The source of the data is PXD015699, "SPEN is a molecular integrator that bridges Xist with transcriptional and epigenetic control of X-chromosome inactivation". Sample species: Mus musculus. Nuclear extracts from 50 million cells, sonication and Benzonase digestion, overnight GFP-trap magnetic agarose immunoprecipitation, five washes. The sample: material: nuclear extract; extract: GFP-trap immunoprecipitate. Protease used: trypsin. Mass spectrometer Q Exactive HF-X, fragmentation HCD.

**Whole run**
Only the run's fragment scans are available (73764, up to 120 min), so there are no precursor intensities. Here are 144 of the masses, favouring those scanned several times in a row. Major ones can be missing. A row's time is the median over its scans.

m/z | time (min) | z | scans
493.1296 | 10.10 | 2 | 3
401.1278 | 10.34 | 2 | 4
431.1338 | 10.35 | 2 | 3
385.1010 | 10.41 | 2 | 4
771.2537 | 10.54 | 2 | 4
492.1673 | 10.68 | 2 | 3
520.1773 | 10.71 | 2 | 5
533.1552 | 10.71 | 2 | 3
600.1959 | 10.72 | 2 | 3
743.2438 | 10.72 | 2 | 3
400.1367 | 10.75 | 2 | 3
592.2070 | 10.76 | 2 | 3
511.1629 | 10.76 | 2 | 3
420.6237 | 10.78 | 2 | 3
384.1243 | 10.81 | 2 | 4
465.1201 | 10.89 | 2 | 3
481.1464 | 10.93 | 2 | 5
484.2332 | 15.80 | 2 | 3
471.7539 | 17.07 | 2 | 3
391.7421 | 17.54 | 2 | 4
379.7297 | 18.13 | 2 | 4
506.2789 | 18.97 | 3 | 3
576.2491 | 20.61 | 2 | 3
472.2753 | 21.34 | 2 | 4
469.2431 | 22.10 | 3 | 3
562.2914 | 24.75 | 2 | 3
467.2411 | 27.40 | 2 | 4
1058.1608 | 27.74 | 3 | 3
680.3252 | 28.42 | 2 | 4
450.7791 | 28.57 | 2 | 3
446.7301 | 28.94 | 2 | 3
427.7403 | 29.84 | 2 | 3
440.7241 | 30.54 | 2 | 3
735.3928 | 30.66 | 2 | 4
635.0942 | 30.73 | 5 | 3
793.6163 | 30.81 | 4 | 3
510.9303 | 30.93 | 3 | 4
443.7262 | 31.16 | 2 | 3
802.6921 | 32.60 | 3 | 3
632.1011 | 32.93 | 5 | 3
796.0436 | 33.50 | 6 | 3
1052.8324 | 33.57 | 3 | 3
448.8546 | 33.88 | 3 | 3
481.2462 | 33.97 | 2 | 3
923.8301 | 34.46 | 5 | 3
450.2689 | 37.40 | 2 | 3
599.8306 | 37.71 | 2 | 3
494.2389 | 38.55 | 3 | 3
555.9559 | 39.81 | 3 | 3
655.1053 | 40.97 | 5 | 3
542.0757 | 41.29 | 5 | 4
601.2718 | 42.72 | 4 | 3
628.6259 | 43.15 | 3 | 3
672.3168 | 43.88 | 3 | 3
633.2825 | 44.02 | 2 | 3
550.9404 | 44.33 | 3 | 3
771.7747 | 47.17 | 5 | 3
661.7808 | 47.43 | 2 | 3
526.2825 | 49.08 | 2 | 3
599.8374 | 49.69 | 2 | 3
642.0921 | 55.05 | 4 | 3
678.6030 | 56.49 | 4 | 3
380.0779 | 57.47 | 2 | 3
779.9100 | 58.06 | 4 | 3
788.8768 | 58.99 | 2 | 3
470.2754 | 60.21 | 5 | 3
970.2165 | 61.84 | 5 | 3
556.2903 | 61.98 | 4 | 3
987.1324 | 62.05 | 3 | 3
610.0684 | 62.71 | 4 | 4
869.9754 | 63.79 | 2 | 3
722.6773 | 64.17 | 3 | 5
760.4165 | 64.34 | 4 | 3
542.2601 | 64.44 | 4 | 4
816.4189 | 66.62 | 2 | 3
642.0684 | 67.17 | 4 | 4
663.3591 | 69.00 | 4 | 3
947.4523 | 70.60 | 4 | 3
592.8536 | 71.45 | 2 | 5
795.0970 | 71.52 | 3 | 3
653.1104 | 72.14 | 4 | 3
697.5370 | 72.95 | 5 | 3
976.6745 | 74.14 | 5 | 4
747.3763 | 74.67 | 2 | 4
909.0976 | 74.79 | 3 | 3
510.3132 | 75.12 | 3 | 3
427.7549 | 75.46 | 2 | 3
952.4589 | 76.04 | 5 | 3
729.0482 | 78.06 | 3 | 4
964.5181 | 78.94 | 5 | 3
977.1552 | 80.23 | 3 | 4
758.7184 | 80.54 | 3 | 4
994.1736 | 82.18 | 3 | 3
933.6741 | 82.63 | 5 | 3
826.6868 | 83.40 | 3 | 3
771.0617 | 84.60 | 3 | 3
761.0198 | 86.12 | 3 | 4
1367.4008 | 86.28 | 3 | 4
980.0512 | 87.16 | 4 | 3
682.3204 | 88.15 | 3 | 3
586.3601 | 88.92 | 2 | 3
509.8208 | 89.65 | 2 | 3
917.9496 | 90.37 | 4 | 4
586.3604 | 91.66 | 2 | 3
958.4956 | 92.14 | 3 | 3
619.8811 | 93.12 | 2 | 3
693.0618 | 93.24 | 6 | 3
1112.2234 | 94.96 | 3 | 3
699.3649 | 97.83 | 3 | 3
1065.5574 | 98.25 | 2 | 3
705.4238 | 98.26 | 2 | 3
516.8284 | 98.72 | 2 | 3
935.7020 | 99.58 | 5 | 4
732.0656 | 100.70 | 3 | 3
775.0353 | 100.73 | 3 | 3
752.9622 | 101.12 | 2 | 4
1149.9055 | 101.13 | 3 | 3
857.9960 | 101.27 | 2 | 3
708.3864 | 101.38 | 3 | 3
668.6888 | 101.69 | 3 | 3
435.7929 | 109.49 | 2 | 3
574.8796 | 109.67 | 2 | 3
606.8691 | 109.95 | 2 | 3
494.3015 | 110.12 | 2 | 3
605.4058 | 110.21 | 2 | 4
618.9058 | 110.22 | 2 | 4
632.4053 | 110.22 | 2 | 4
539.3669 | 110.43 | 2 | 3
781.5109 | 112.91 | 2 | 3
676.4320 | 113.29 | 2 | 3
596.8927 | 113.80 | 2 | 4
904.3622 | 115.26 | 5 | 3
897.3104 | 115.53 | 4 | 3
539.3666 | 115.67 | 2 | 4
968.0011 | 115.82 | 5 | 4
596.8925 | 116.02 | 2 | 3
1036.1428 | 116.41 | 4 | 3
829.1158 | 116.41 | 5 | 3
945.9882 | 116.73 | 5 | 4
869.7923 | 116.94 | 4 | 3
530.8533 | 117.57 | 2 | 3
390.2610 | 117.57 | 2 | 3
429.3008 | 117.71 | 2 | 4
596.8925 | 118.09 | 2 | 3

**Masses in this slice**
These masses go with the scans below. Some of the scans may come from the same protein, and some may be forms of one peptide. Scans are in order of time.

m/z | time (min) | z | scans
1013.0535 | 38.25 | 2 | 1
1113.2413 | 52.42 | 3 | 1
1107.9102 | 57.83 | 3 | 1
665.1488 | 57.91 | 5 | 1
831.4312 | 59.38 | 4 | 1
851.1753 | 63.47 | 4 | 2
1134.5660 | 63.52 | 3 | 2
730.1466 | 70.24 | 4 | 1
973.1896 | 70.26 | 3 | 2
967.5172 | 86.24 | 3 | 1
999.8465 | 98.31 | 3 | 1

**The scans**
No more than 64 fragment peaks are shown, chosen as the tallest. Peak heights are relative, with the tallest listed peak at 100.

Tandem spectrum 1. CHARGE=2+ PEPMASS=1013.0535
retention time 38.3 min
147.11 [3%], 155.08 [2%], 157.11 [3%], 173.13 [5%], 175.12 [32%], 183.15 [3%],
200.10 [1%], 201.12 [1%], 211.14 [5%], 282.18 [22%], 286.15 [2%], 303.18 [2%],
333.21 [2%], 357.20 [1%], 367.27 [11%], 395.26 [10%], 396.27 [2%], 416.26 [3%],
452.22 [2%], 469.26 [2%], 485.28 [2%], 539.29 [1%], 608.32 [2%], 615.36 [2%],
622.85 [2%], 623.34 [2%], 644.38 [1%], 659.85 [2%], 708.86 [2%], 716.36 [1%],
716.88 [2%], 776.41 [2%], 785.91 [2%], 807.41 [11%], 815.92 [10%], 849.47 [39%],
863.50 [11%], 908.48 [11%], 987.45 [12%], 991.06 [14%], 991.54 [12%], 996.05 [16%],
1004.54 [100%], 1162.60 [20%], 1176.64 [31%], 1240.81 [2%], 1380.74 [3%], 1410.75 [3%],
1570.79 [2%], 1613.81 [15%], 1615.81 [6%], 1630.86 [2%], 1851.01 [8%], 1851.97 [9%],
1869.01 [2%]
Peak annotations:
mz,ion
175.12,y1+
303.18,y2+
416.26,y3+
615.36,y5+
849.47,y7+
1162.60,y10+
659.85,y11++
716.88,y12++
815.92,y14++
211.14,b2+
282.18,b3+
395.26,b4+
863.50,b8+
1176.64,b11+
1410.75,b13+
1851.01,b17+
157.11,y1-H2O+
286.15,y2-NH3+
1613.81,y14-NH3+
807.41,y14-NH3++
183.15,a2+
367.27,a4+
1004.54,p-NH3++
200.10,int AQ
469.26,int PTNR
Matches: {"LPAIPTNRPSEPHAQLQR": "99%"}
From: Msx2-interacting protein (Spen, Q62504)

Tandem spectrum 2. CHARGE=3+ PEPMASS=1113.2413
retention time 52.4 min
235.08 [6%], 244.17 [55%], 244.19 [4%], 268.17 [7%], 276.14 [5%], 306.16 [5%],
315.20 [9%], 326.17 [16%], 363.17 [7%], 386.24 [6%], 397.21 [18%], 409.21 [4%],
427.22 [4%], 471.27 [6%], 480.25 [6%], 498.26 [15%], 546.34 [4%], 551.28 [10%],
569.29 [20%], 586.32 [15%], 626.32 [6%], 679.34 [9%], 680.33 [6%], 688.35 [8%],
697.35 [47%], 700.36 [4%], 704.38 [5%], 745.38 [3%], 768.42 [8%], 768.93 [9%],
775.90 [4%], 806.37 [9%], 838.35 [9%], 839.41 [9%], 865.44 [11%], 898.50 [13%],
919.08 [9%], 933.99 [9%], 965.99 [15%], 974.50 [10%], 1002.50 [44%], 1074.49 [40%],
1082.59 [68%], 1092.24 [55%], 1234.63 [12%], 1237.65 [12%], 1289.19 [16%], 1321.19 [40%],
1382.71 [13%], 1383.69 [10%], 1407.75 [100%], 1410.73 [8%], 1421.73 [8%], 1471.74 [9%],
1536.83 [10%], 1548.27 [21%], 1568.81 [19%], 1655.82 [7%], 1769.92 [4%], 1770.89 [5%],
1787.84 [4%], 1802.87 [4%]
Peak annotations:
mz,ion
244.17,y2+
315.20,y3+
386.24,y4+
898.50,y9+
1082.59,y11+
1407.75,y14+
704.38,y14++
768.42,y15++
1769.92,y17+
1321.19,y26++
268.17,b3+
397.21,b4+
498.26,b5+
569.29,b6+
697.35,b7+
865.44,b9+
1002.50,b10+
1382.71,b14+
1568.81,b16+
1655.82,b17+
1802.87,b18+
965.99,b19++
1289.19,y26-CH4SO++
480.25,b5-H2O+
551.28,b6-H2O+
679.34,b7-H2O+
680.33,b7-NH3+
775.90,b16-H2O++
974.50,a10+
235.08,int SM[+15.9949]
276.14,int M[+15.9949]K
326.17,int PVE
363.17,int SM[+15.9949]K
427.22,int PVET
626.32,int PVETAQ
Matches: {"APVETAQPAHPSPVSVSM[+15.9949]KPDLPSPLSSQAAPK": "99%"}
From: Msx2-interacting protein (Spen, Q62504)

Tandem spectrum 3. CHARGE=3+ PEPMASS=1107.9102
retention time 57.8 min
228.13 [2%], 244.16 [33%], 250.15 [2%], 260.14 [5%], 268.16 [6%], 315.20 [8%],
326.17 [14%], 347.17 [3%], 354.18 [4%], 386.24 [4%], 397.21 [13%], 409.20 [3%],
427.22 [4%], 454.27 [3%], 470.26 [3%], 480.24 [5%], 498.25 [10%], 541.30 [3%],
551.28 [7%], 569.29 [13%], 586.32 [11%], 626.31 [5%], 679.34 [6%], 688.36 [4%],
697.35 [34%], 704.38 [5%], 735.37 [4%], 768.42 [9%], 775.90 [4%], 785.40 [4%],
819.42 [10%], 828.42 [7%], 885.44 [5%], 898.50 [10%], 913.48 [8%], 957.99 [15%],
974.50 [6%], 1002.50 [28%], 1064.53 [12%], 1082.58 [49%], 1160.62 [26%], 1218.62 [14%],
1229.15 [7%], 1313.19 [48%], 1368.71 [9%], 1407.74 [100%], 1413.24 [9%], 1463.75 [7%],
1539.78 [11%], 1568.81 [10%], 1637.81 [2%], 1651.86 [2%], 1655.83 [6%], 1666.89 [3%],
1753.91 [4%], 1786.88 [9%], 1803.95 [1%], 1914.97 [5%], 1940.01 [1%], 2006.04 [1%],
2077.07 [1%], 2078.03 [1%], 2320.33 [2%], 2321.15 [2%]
Compared with scan 2, this peptide measures about 15.99 Da lighter. Shared peaks include that scan's y2+, y3+, y4+, y9+, y11+, y14+, y14++ and y15++. Shifted by that mass, divided by the ion's charge: scan 2's b18+ to 1786.88, b19++ to 957.99, y17+ to 1753.91, y26++ to 1313.19.
Peak annotations:
mz,ion
244.16,y2+
315.20,y3+
386.24,y4+
688.36,y7+
898.50,y9+
1082.58,y11+
1407.74,y14+
704.38,y14++
768.42,y15++
1666.89,y16+
1753.91,y17+
1940.01,y19+
1160.62,y23++
1229.15,y24++
1313.19,y26++
268.16,b3+
397.21,b4+
498.25,b5+
569.29,b6+
697.35,b7+
1002.50,b10+
735.37,b15++
1568.81,b16+
1655.83,b17+
828.42,b17++
1786.88,b18+
1914.97,b19+
957.99,b19++
1539.78,b31++
1368.71,y27-NH3++
250.15,b3-H2O+
480.24,b5-H2O+
551.28,b6-H2O+
679.34,b7-H2O+
775.90,b16-H2O++
1637.81,b17-H2O+
819.42,b17-H2O++
470.26,a5+
541.30,a6+
974.50,a10+
260.14,int MK
326.17,int PVE
347.17,int SMK
427.22,int PVET
626.31,int PVETAQ
Matches: {"APVETAQPAHPSPVSVSMKPDLPSPLSSQAAPK": "99%"}
From: Msx2-interacting protein (Spen, Q62504)

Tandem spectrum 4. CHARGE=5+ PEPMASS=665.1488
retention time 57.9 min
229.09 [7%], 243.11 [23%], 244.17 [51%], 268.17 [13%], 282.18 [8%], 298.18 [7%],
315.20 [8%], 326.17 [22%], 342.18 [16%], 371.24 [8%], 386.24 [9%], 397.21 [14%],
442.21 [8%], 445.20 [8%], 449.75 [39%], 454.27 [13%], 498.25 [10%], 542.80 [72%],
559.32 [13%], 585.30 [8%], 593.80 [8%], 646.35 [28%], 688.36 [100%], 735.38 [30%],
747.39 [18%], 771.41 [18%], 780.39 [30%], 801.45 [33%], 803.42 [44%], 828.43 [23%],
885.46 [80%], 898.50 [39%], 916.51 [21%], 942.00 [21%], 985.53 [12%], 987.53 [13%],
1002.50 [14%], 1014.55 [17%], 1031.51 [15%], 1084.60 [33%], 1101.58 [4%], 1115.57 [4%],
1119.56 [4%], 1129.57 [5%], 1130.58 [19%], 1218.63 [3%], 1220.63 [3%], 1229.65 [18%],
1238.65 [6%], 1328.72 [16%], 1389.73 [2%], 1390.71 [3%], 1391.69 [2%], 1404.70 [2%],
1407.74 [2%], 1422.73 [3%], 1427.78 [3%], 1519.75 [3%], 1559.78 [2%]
Same neutral mass as scan 3, in a different charge state and at about the same time. The peaks in common include that scan's b15++, b17++, y2+, y3+, y4+, y7+, y9+ and y14+.
Peak annotations:
mz,ion
244.17,y2+
315.20,y3+
386.24,y4+
688.36,y7+
801.45,y8+
898.50,y9+
449.75,y9++
985.53,y10+
1407.74,y14+
585.30,y17+++
268.17,b3+
397.21,b4+
498.25,b5+
1002.50,b10+
593.80,b12++
735.38,b15++
828.43,b17++
747.39,b22+++
1404.70,b28++
298.18,y3-NH3+
1389.73,y14-H2O+
1390.71,y14-NH3+
1220.63,y24-NH3++
326.17,int PVE
454.27,int KPDL
Matches: {"APVETAQPAHPSPVSVSMKPDLPSPLSSQAAPK": "99%"}
From: Msx2-interacting protein (Spen, Q62504)

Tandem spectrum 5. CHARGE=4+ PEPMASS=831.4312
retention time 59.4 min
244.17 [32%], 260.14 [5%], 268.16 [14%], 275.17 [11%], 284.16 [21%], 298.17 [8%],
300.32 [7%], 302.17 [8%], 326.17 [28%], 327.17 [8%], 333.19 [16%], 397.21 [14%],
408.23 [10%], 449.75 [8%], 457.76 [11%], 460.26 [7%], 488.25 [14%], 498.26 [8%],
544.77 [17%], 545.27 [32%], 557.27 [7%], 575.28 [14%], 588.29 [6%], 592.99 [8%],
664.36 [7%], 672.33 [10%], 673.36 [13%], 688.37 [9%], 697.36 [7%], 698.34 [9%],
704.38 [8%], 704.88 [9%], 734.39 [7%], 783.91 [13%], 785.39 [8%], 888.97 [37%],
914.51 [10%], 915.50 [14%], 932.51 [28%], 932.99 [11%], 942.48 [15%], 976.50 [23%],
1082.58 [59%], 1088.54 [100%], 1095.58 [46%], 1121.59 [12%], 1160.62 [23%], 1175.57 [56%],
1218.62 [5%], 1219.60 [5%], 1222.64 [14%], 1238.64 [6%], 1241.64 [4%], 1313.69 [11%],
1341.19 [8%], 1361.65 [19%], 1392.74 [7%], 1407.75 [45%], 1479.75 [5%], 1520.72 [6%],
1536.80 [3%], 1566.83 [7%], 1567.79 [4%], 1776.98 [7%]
Against scan 3, this peptide measures about 0.99 Da heavier. The peaks in common include scan 3's b4+, b5+, y2+, y7+, y11+, y14+, y14++ and y23++. Moved by the same mass: scan 3's b7+ to 698.34.
Peak annotations:
mz,ion
244.17,y2+
688.37,y7+
449.75,y9++
1082.58,y11+
1407.75,y14+
704.38,y14++
1160.62,y23++
942.48,y28+++
268.16,b3+
397.21,b4+
498.26,b5+
698.34,b7+
785.39,b16++
298.17,y3-NH3+
284.16,int SPV
326.17,int PVE
704.88,y14++ isotope
Matches: {"APVETAQ[+0.9840]PAHPSPVSVSMKPDLPSPLSSQAAPK": "70%"}
From: Msx2-interacting protein (Spen, Q62504), if the peptide is right

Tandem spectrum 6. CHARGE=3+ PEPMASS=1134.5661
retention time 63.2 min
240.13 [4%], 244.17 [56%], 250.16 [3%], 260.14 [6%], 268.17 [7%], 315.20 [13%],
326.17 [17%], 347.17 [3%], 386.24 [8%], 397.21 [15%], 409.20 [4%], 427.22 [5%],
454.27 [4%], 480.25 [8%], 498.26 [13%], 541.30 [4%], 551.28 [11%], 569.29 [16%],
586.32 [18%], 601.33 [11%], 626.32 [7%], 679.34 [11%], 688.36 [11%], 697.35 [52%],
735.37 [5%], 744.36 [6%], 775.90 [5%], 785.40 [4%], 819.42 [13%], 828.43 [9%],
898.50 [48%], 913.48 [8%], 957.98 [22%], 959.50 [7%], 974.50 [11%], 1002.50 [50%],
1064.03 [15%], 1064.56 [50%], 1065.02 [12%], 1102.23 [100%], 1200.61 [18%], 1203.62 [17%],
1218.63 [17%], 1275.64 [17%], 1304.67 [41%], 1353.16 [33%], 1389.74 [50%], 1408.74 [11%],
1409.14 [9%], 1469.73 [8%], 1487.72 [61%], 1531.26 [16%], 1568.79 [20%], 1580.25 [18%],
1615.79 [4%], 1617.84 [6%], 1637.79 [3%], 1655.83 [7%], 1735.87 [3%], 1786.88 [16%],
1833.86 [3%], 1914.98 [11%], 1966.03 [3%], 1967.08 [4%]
Compared with scan 3, this peptide measures about 79.97 Da heavier. Shared peaks include scan 3's b17++, b18+, b19+, y2+, y3+, y4+, y7+ and y9+. Moved by the same mass, divided by the ion's charge: that scan's y14+ to 1487.72, y14++ to 744.36, y23++ to 1200.61, y26++ to 1353.16.
Peak annotations:
mz,ion
244.17,y2+
315.20,y3+
386.24,y4+
601.33,y6+
688.36,y7+
898.50,y9+
1275.64,y12+
1487.72,y14+
744.36,y14++
1200.61,y23++
1353.16,y26++
268.17,b3+
397.21,b4+
498.26,b5+
569.29,b6+
697.35,b7+
1002.50,b10+
1469.73,b15+
735.37,b15++
1655.83,b17+
828.43,b17++
1786.88,b18+
1914.98,b19+
1064.03,b21++
1389.74,y14-H3PO4+
250.16,b3-H2O+
480.25,b5-H2O+
551.28,b6-H2O+
679.34,b7-H2O+
775.90,b16-H2O++
819.42,b17-H2O++
541.30,a6+
974.50,a10+
240.13,int AAP
260.14,int MK
326.17,int PVE
347.17,int SMK
427.22,int PVET
626.32,int PVETAQ
Matches: {"APVETAQPAHPSPVSVSMKPDLPS[+79.9663]PLSSQAAPK": "95%"}
From: Msx2-interacting protein (Spen, Q62504)

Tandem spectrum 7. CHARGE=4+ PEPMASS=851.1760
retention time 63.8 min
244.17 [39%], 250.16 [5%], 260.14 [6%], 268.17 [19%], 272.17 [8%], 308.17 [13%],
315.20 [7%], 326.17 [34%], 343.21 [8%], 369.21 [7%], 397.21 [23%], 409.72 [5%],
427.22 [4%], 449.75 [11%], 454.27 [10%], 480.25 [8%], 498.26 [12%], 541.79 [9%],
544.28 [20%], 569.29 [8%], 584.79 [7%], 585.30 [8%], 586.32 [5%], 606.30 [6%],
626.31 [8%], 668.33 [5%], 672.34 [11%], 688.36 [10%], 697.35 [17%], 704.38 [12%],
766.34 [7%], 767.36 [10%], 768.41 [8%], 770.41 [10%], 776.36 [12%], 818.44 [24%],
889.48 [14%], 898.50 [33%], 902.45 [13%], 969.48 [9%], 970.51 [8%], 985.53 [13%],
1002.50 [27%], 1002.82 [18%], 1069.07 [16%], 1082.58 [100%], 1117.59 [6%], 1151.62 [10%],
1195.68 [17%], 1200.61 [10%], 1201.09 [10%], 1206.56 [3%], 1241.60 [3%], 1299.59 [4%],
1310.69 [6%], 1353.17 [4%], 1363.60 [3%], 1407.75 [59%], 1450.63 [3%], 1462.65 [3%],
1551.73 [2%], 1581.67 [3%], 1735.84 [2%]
Same neutral mass as scan 6, in a different charge state. A modification may sit on another residue here, which would move the fragments between the two sites. The peaks in common include that scan's b7+, b10+, y2+, y3+, y7+, y9+, y23++ and y26++.
Peak annotations:
mz,ion
244.17,y2+
315.20,y3+
688.36,y7+
898.50,y9+
449.75,y9++
985.53,y10+
1082.58,y11+
541.79,y11++
1195.68,y12+
1310.69,y13+
1407.75,y14+
704.38,y14++
970.51,y19++
1200.61,y23++
1353.17,y26++
902.45,y26+++
268.17,b3+
397.21,b4+
498.26,b5+
569.29,b6+
697.35,b7+
1002.50,b10+
1363.60,b13+
1462.65,b14+
369.21,y4-NH3+
1151.62,y23-H3PO4++
250.16,b3-H2O+
480.25,b5-H2O+
584.79,b12-H3PO4++
766.34,b15-H2O++
260.14,int MK
326.17,int PVE
427.22,int PVET
454.27,int KPDL
626.31,int PVETAQ
585.30,b12-H3PO4++ isotope
Matches: {"APVETAQPAHPS[+79.9663]PVSVSMKPDLPSPLSSQAAPK": "95%"}
From: Msx2-interacting protein (Spen, Q62504)

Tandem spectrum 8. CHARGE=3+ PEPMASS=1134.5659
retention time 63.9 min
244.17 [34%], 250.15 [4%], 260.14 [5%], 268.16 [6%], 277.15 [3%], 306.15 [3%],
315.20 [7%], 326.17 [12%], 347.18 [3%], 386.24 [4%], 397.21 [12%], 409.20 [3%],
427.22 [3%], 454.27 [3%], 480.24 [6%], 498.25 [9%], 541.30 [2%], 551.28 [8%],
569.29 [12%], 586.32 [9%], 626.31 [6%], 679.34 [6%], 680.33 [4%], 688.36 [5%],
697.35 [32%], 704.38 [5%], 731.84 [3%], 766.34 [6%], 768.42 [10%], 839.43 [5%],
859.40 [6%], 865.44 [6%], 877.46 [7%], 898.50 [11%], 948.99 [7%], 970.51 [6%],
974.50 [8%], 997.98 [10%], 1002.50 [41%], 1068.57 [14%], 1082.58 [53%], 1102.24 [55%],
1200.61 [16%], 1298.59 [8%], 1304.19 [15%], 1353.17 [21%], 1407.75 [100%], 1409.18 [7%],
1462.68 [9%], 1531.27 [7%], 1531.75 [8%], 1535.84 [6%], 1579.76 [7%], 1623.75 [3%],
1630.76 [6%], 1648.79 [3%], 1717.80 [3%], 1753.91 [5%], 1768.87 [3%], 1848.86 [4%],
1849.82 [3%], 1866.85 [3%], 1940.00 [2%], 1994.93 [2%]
Same precursor as scan 6. A modification may sit on another residue here, which would move the fragments between the two sites. Shared peaks include that scan's b10+, y2+, y3+, y4+, y7+, y9+, y23++ and y26++.
Peak annotations:
mz,ion
244.17,y2+
315.20,y3+
386.24,y4+
688.36,y7+
898.50,y9+
1082.58,y11+
1407.75,y14+
704.38,y14++
1535.84,y15+
768.42,y15++
1753.91,y17+
877.46,y17++
1940.00,y19+
970.51,y19++
1068.57,y21++
1200.61,y23++
1353.17,y26++
268.16,b3+
397.21,b4+
498.25,b5+
569.29,b6+
697.35,b7+
865.44,b9+
1002.50,b10+
1462.68,b14+
731.84,b14++
1866.85,b18+
1994.93,b19+
997.98,b19++
1579.76,b31++
1304.19,y26-H3PO4++
250.15,b3-H2O+
480.24,b5-H2O+
551.28,b6-H2O+
679.34,b7-H2O+
1630.76,b16-H2O+
1717.80,b17-H2O+
859.40,b17-H2O++
1768.87,b18-H3PO4+
1849.82,b18-NH3+
948.99,b19-H3PO4++
974.50,a10+
260.14,int MK
306.15,int PAH
326.17,int PVE
347.18,int SMK
427.22,int PVET
626.31,int PVETAQ
Matches: {"APVETAQPAHPS[+79.9663]PVSVSMKPDLPSPLSSQAAPK": "98%"}
From: Msx2-interacting protein (Spen, Q62504)

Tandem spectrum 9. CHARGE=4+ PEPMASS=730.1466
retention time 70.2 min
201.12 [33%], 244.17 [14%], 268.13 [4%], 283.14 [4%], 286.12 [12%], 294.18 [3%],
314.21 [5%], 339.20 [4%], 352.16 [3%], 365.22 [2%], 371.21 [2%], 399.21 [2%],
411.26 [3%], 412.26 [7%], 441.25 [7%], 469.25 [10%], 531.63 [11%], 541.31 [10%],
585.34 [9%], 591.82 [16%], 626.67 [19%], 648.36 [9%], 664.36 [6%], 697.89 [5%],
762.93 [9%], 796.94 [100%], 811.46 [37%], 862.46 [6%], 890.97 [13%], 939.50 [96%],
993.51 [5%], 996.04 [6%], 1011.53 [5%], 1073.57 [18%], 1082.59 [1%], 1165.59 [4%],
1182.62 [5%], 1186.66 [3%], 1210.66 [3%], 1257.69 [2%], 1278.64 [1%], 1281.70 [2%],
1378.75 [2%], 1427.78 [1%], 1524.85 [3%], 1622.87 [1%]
Peak annotations:
mz,ion
244.17,y2+
412.26,y4+
1073.57,y10+
1186.66,y11+
1257.69,y12+
1524.85,y15+
762.93,y15++
811.46,y16++
541.31,y16+++
339.20,b3+
585.34,b5+
1011.53,b10+
469.25,b4-NH3+
993.51,b10-H2O+
1278.64,b13-H2O+
283.14,int PAN
365.22,int PPGL
Matches: {"QPLFVPANSGPSTPPGLALPHAEVQPAPK": "90%"}
From: Msx2-interacting protein (Spen, Q62504)

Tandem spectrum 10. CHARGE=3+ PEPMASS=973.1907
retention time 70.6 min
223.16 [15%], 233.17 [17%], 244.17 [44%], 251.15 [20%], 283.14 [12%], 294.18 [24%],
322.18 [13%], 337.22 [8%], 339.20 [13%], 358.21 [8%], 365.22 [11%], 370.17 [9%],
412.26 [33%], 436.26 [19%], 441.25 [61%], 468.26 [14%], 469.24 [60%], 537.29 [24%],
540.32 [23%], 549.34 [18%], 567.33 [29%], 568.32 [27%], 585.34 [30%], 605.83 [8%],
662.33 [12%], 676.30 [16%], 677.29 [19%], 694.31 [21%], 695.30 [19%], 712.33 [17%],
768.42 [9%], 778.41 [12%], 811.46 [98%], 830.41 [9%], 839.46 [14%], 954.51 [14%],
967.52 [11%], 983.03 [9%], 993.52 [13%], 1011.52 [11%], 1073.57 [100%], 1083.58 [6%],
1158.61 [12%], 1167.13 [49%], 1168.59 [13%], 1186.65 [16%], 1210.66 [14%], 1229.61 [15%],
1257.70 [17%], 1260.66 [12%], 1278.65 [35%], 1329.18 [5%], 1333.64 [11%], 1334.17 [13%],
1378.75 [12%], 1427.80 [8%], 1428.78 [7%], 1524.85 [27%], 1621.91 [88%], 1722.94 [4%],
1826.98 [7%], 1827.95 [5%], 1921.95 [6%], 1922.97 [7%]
The same neutral mass as scan 9, in a different charge state and at about the same time. Recurring here: that scan's b10+, y2+, y4+, y10+, y11+, y12+, y15+ and y16++.
Peak annotations:
mz,ion
244.17,y2+
412.26,y4+
540.32,y5+
768.42,y7+
839.46,y8+
1073.57,y10+
537.29,y10++
1186.65,y11+
1257.70,y12+
1427.80,y14+
1524.85,y15+
1621.91,y16+
811.46,y16++
1167.13,y24++
339.20,b3+
585.34,b5+
954.51,b9+
1011.52,b10+
1158.61,y24-NH3++
322.18,b3-NH3+
468.26,b4-H2O+
469.24,b4-NH3+
567.33,b5-H2O+
568.32,b5-NH3+
993.52,b10-H2O+
1278.65,b13-H2O+
1826.98,b19-H2O+
1827.95,b19-NH3+
1329.18,b27-NH3++
967.52,p-NH3+++
283.14,int PAN
358.21,int PLF
365.22,int PPGL
370.17,int PANS
436.26,int PPGLA
549.34,int PPGLAL
662.33,int PHAEVQ
Matches: {"QPLFVPANSGPSTPPGLALPHAEVQPAPK": "99%"}
From: Msx2-interacting protein (Spen, Q62504)

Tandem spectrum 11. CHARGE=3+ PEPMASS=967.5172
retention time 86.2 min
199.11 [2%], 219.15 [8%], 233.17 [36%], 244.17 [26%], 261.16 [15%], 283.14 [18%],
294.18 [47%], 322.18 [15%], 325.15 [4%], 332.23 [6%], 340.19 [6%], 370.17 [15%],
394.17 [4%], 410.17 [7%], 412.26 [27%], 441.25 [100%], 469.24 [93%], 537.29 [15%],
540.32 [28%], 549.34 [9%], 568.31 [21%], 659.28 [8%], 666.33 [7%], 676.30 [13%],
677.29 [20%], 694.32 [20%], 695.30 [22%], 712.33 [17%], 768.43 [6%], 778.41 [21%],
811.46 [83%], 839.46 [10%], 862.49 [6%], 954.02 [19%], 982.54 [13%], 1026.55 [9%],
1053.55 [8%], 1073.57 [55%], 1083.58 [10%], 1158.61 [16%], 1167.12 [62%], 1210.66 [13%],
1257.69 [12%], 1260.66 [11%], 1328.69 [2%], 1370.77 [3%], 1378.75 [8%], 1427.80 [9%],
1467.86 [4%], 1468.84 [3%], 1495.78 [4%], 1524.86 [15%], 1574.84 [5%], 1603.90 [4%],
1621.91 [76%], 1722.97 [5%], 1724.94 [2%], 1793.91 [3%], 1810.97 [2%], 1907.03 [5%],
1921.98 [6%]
Compared with scan 10, this peptide measures about 17.02 Da lighter. Recurring here: that scan's y10+, y10++, y12+, y14+, y15+, y16+, y16++ and y24++. Shifted by that mass: scan 10's b3+ to 322.18, b5+ to 568.31.
Peak annotations:
mz,ion
244.17,y2+
412.26,y4+
540.32,y5+
768.43,y7+
839.46,y8+
1073.57,y10+
537.29,y10++
1257.69,y12+
1427.80,y14+
1524.86,y15+
1621.91,y16+
811.46,y16++
1722.97,y17+
1907.03,y19+
954.02,y19++
982.54,y20++
1167.12,y24++
322.18,b3+
469.24,b4+
568.31,b5+
1603.90,y16-H2O+
1158.61,y24-NH3++
294.18,a3+
441.25,a4+
199.11,int TP
233.17,int LF-CO
261.16,int LF
283.14,int PAN
370.17,int PANS
549.34,int PPGLAL
Matches: {"[-17.0265]-QPLFVPANSGPSTPPGLALPHAEVQPAPK": "99%"}
From: Msx2-interacting protein (Spen, Q62504)

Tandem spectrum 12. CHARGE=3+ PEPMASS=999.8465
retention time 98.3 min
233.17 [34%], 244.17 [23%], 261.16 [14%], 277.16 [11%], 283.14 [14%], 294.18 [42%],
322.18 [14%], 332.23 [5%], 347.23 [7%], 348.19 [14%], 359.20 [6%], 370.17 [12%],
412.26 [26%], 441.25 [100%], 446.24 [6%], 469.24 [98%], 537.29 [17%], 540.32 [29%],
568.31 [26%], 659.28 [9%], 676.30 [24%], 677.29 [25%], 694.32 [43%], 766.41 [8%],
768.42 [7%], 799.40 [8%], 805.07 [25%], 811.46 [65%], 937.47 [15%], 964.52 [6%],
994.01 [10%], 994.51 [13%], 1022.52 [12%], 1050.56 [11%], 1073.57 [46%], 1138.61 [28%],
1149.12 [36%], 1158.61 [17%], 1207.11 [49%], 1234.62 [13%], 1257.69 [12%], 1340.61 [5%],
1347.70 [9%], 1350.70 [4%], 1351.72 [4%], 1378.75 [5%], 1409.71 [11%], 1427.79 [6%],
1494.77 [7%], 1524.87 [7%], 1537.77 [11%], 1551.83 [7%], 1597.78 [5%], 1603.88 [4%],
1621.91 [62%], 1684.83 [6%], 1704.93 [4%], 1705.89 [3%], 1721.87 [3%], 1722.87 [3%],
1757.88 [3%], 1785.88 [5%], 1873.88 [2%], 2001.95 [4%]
Compared with scan 9, this peptide measures about 79.96 Da heavier. The peaks in common include that scan's y2+, y4+, y10+, y12+, y15+ and y16++.
Peak annotations:
mz,ion
244.17,y2+
412.26,y4+
540.32,y5+
768.42,y7+
1073.57,y10+
537.29,y10++
1257.69,y12+
1427.79,y14+
1524.87,y15+
1621.91,y16+
811.46,y16++
994.01,y19++
1022.52,y20++
1207.11,y24++
1603.88,y16-H2O+
1704.93,y17-H3PO4+
1785.88,y17-NH3+
322.18,b3-NH3+
469.24,b4-NH3+
568.31,b5-NH3+
937.47,b9-NH3+
994.51,b10-NH3+
233.17,int LF-CO
261.16,int LF
283.14,int PAN
370.17,int PANS
Matches: {"QPLFVPANSGPST[+79.9663]PPGLALPHAEVQPAPK": "60%", "QPLFVPANSGPS[+79.9663]TPPGLALPHAEVQPAPK": "30%"}
Same sequence; the site is what is uncertain.
From: Msx2-interacting protein (Spen, Q62504)

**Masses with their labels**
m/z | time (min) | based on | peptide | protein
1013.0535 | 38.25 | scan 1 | LPAIPTNRPSEPHAQLQR | Spen
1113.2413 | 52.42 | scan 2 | APVETAQPAHPSPVSVSM[+15.9949]KPDLPSPLSSQAAPK | Spen
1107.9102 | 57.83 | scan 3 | APVETAQPAHPSPVSVSMKPDLPSPLSSQAAPK | Spen
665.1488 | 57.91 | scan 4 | APVETAQPAHPSPVSVSMKPDLPSPLSSQAAPK | Spen
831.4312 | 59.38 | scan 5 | APVETAQ[+0.9840]PAHPSPVSVSMKPDLPSPLSSQAAPK (uncertain) | Spen, if the peptide is right
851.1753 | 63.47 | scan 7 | APVETAQPAHPS[+79.9663]PVSVSMKPDLPSPLSSQAAPK | Spen
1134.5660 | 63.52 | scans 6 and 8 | APVETAQPAHPS[+79.9663]PVSVSMKPDLPSPLSSQAAPK | Spen
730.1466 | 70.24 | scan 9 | QPLFVPANSGPSTPPGLALPHAEVQPAPK | Spen
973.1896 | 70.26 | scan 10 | QPLFVPANSGPSTPPGLALPHAEVQPAPK | Spen
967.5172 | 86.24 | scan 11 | [-17.0265]-QPLFVPANSGPSTPPGLALPHAEVQPAPK | Spen
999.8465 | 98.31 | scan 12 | QPLFVPANSGPST[+79.9663]PPGLALPHAEVQPAPK (site uncertain) | Spen

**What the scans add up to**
- Scans 1, 2, 3, 4, 6, 7, 8, 9, 10, 11 and 12: 3 peptides of Msx2-interacting protein (Spen, Q62504). These scans cover residues 3384-3463 of its 3644 residues. Scan 5 may belong here too.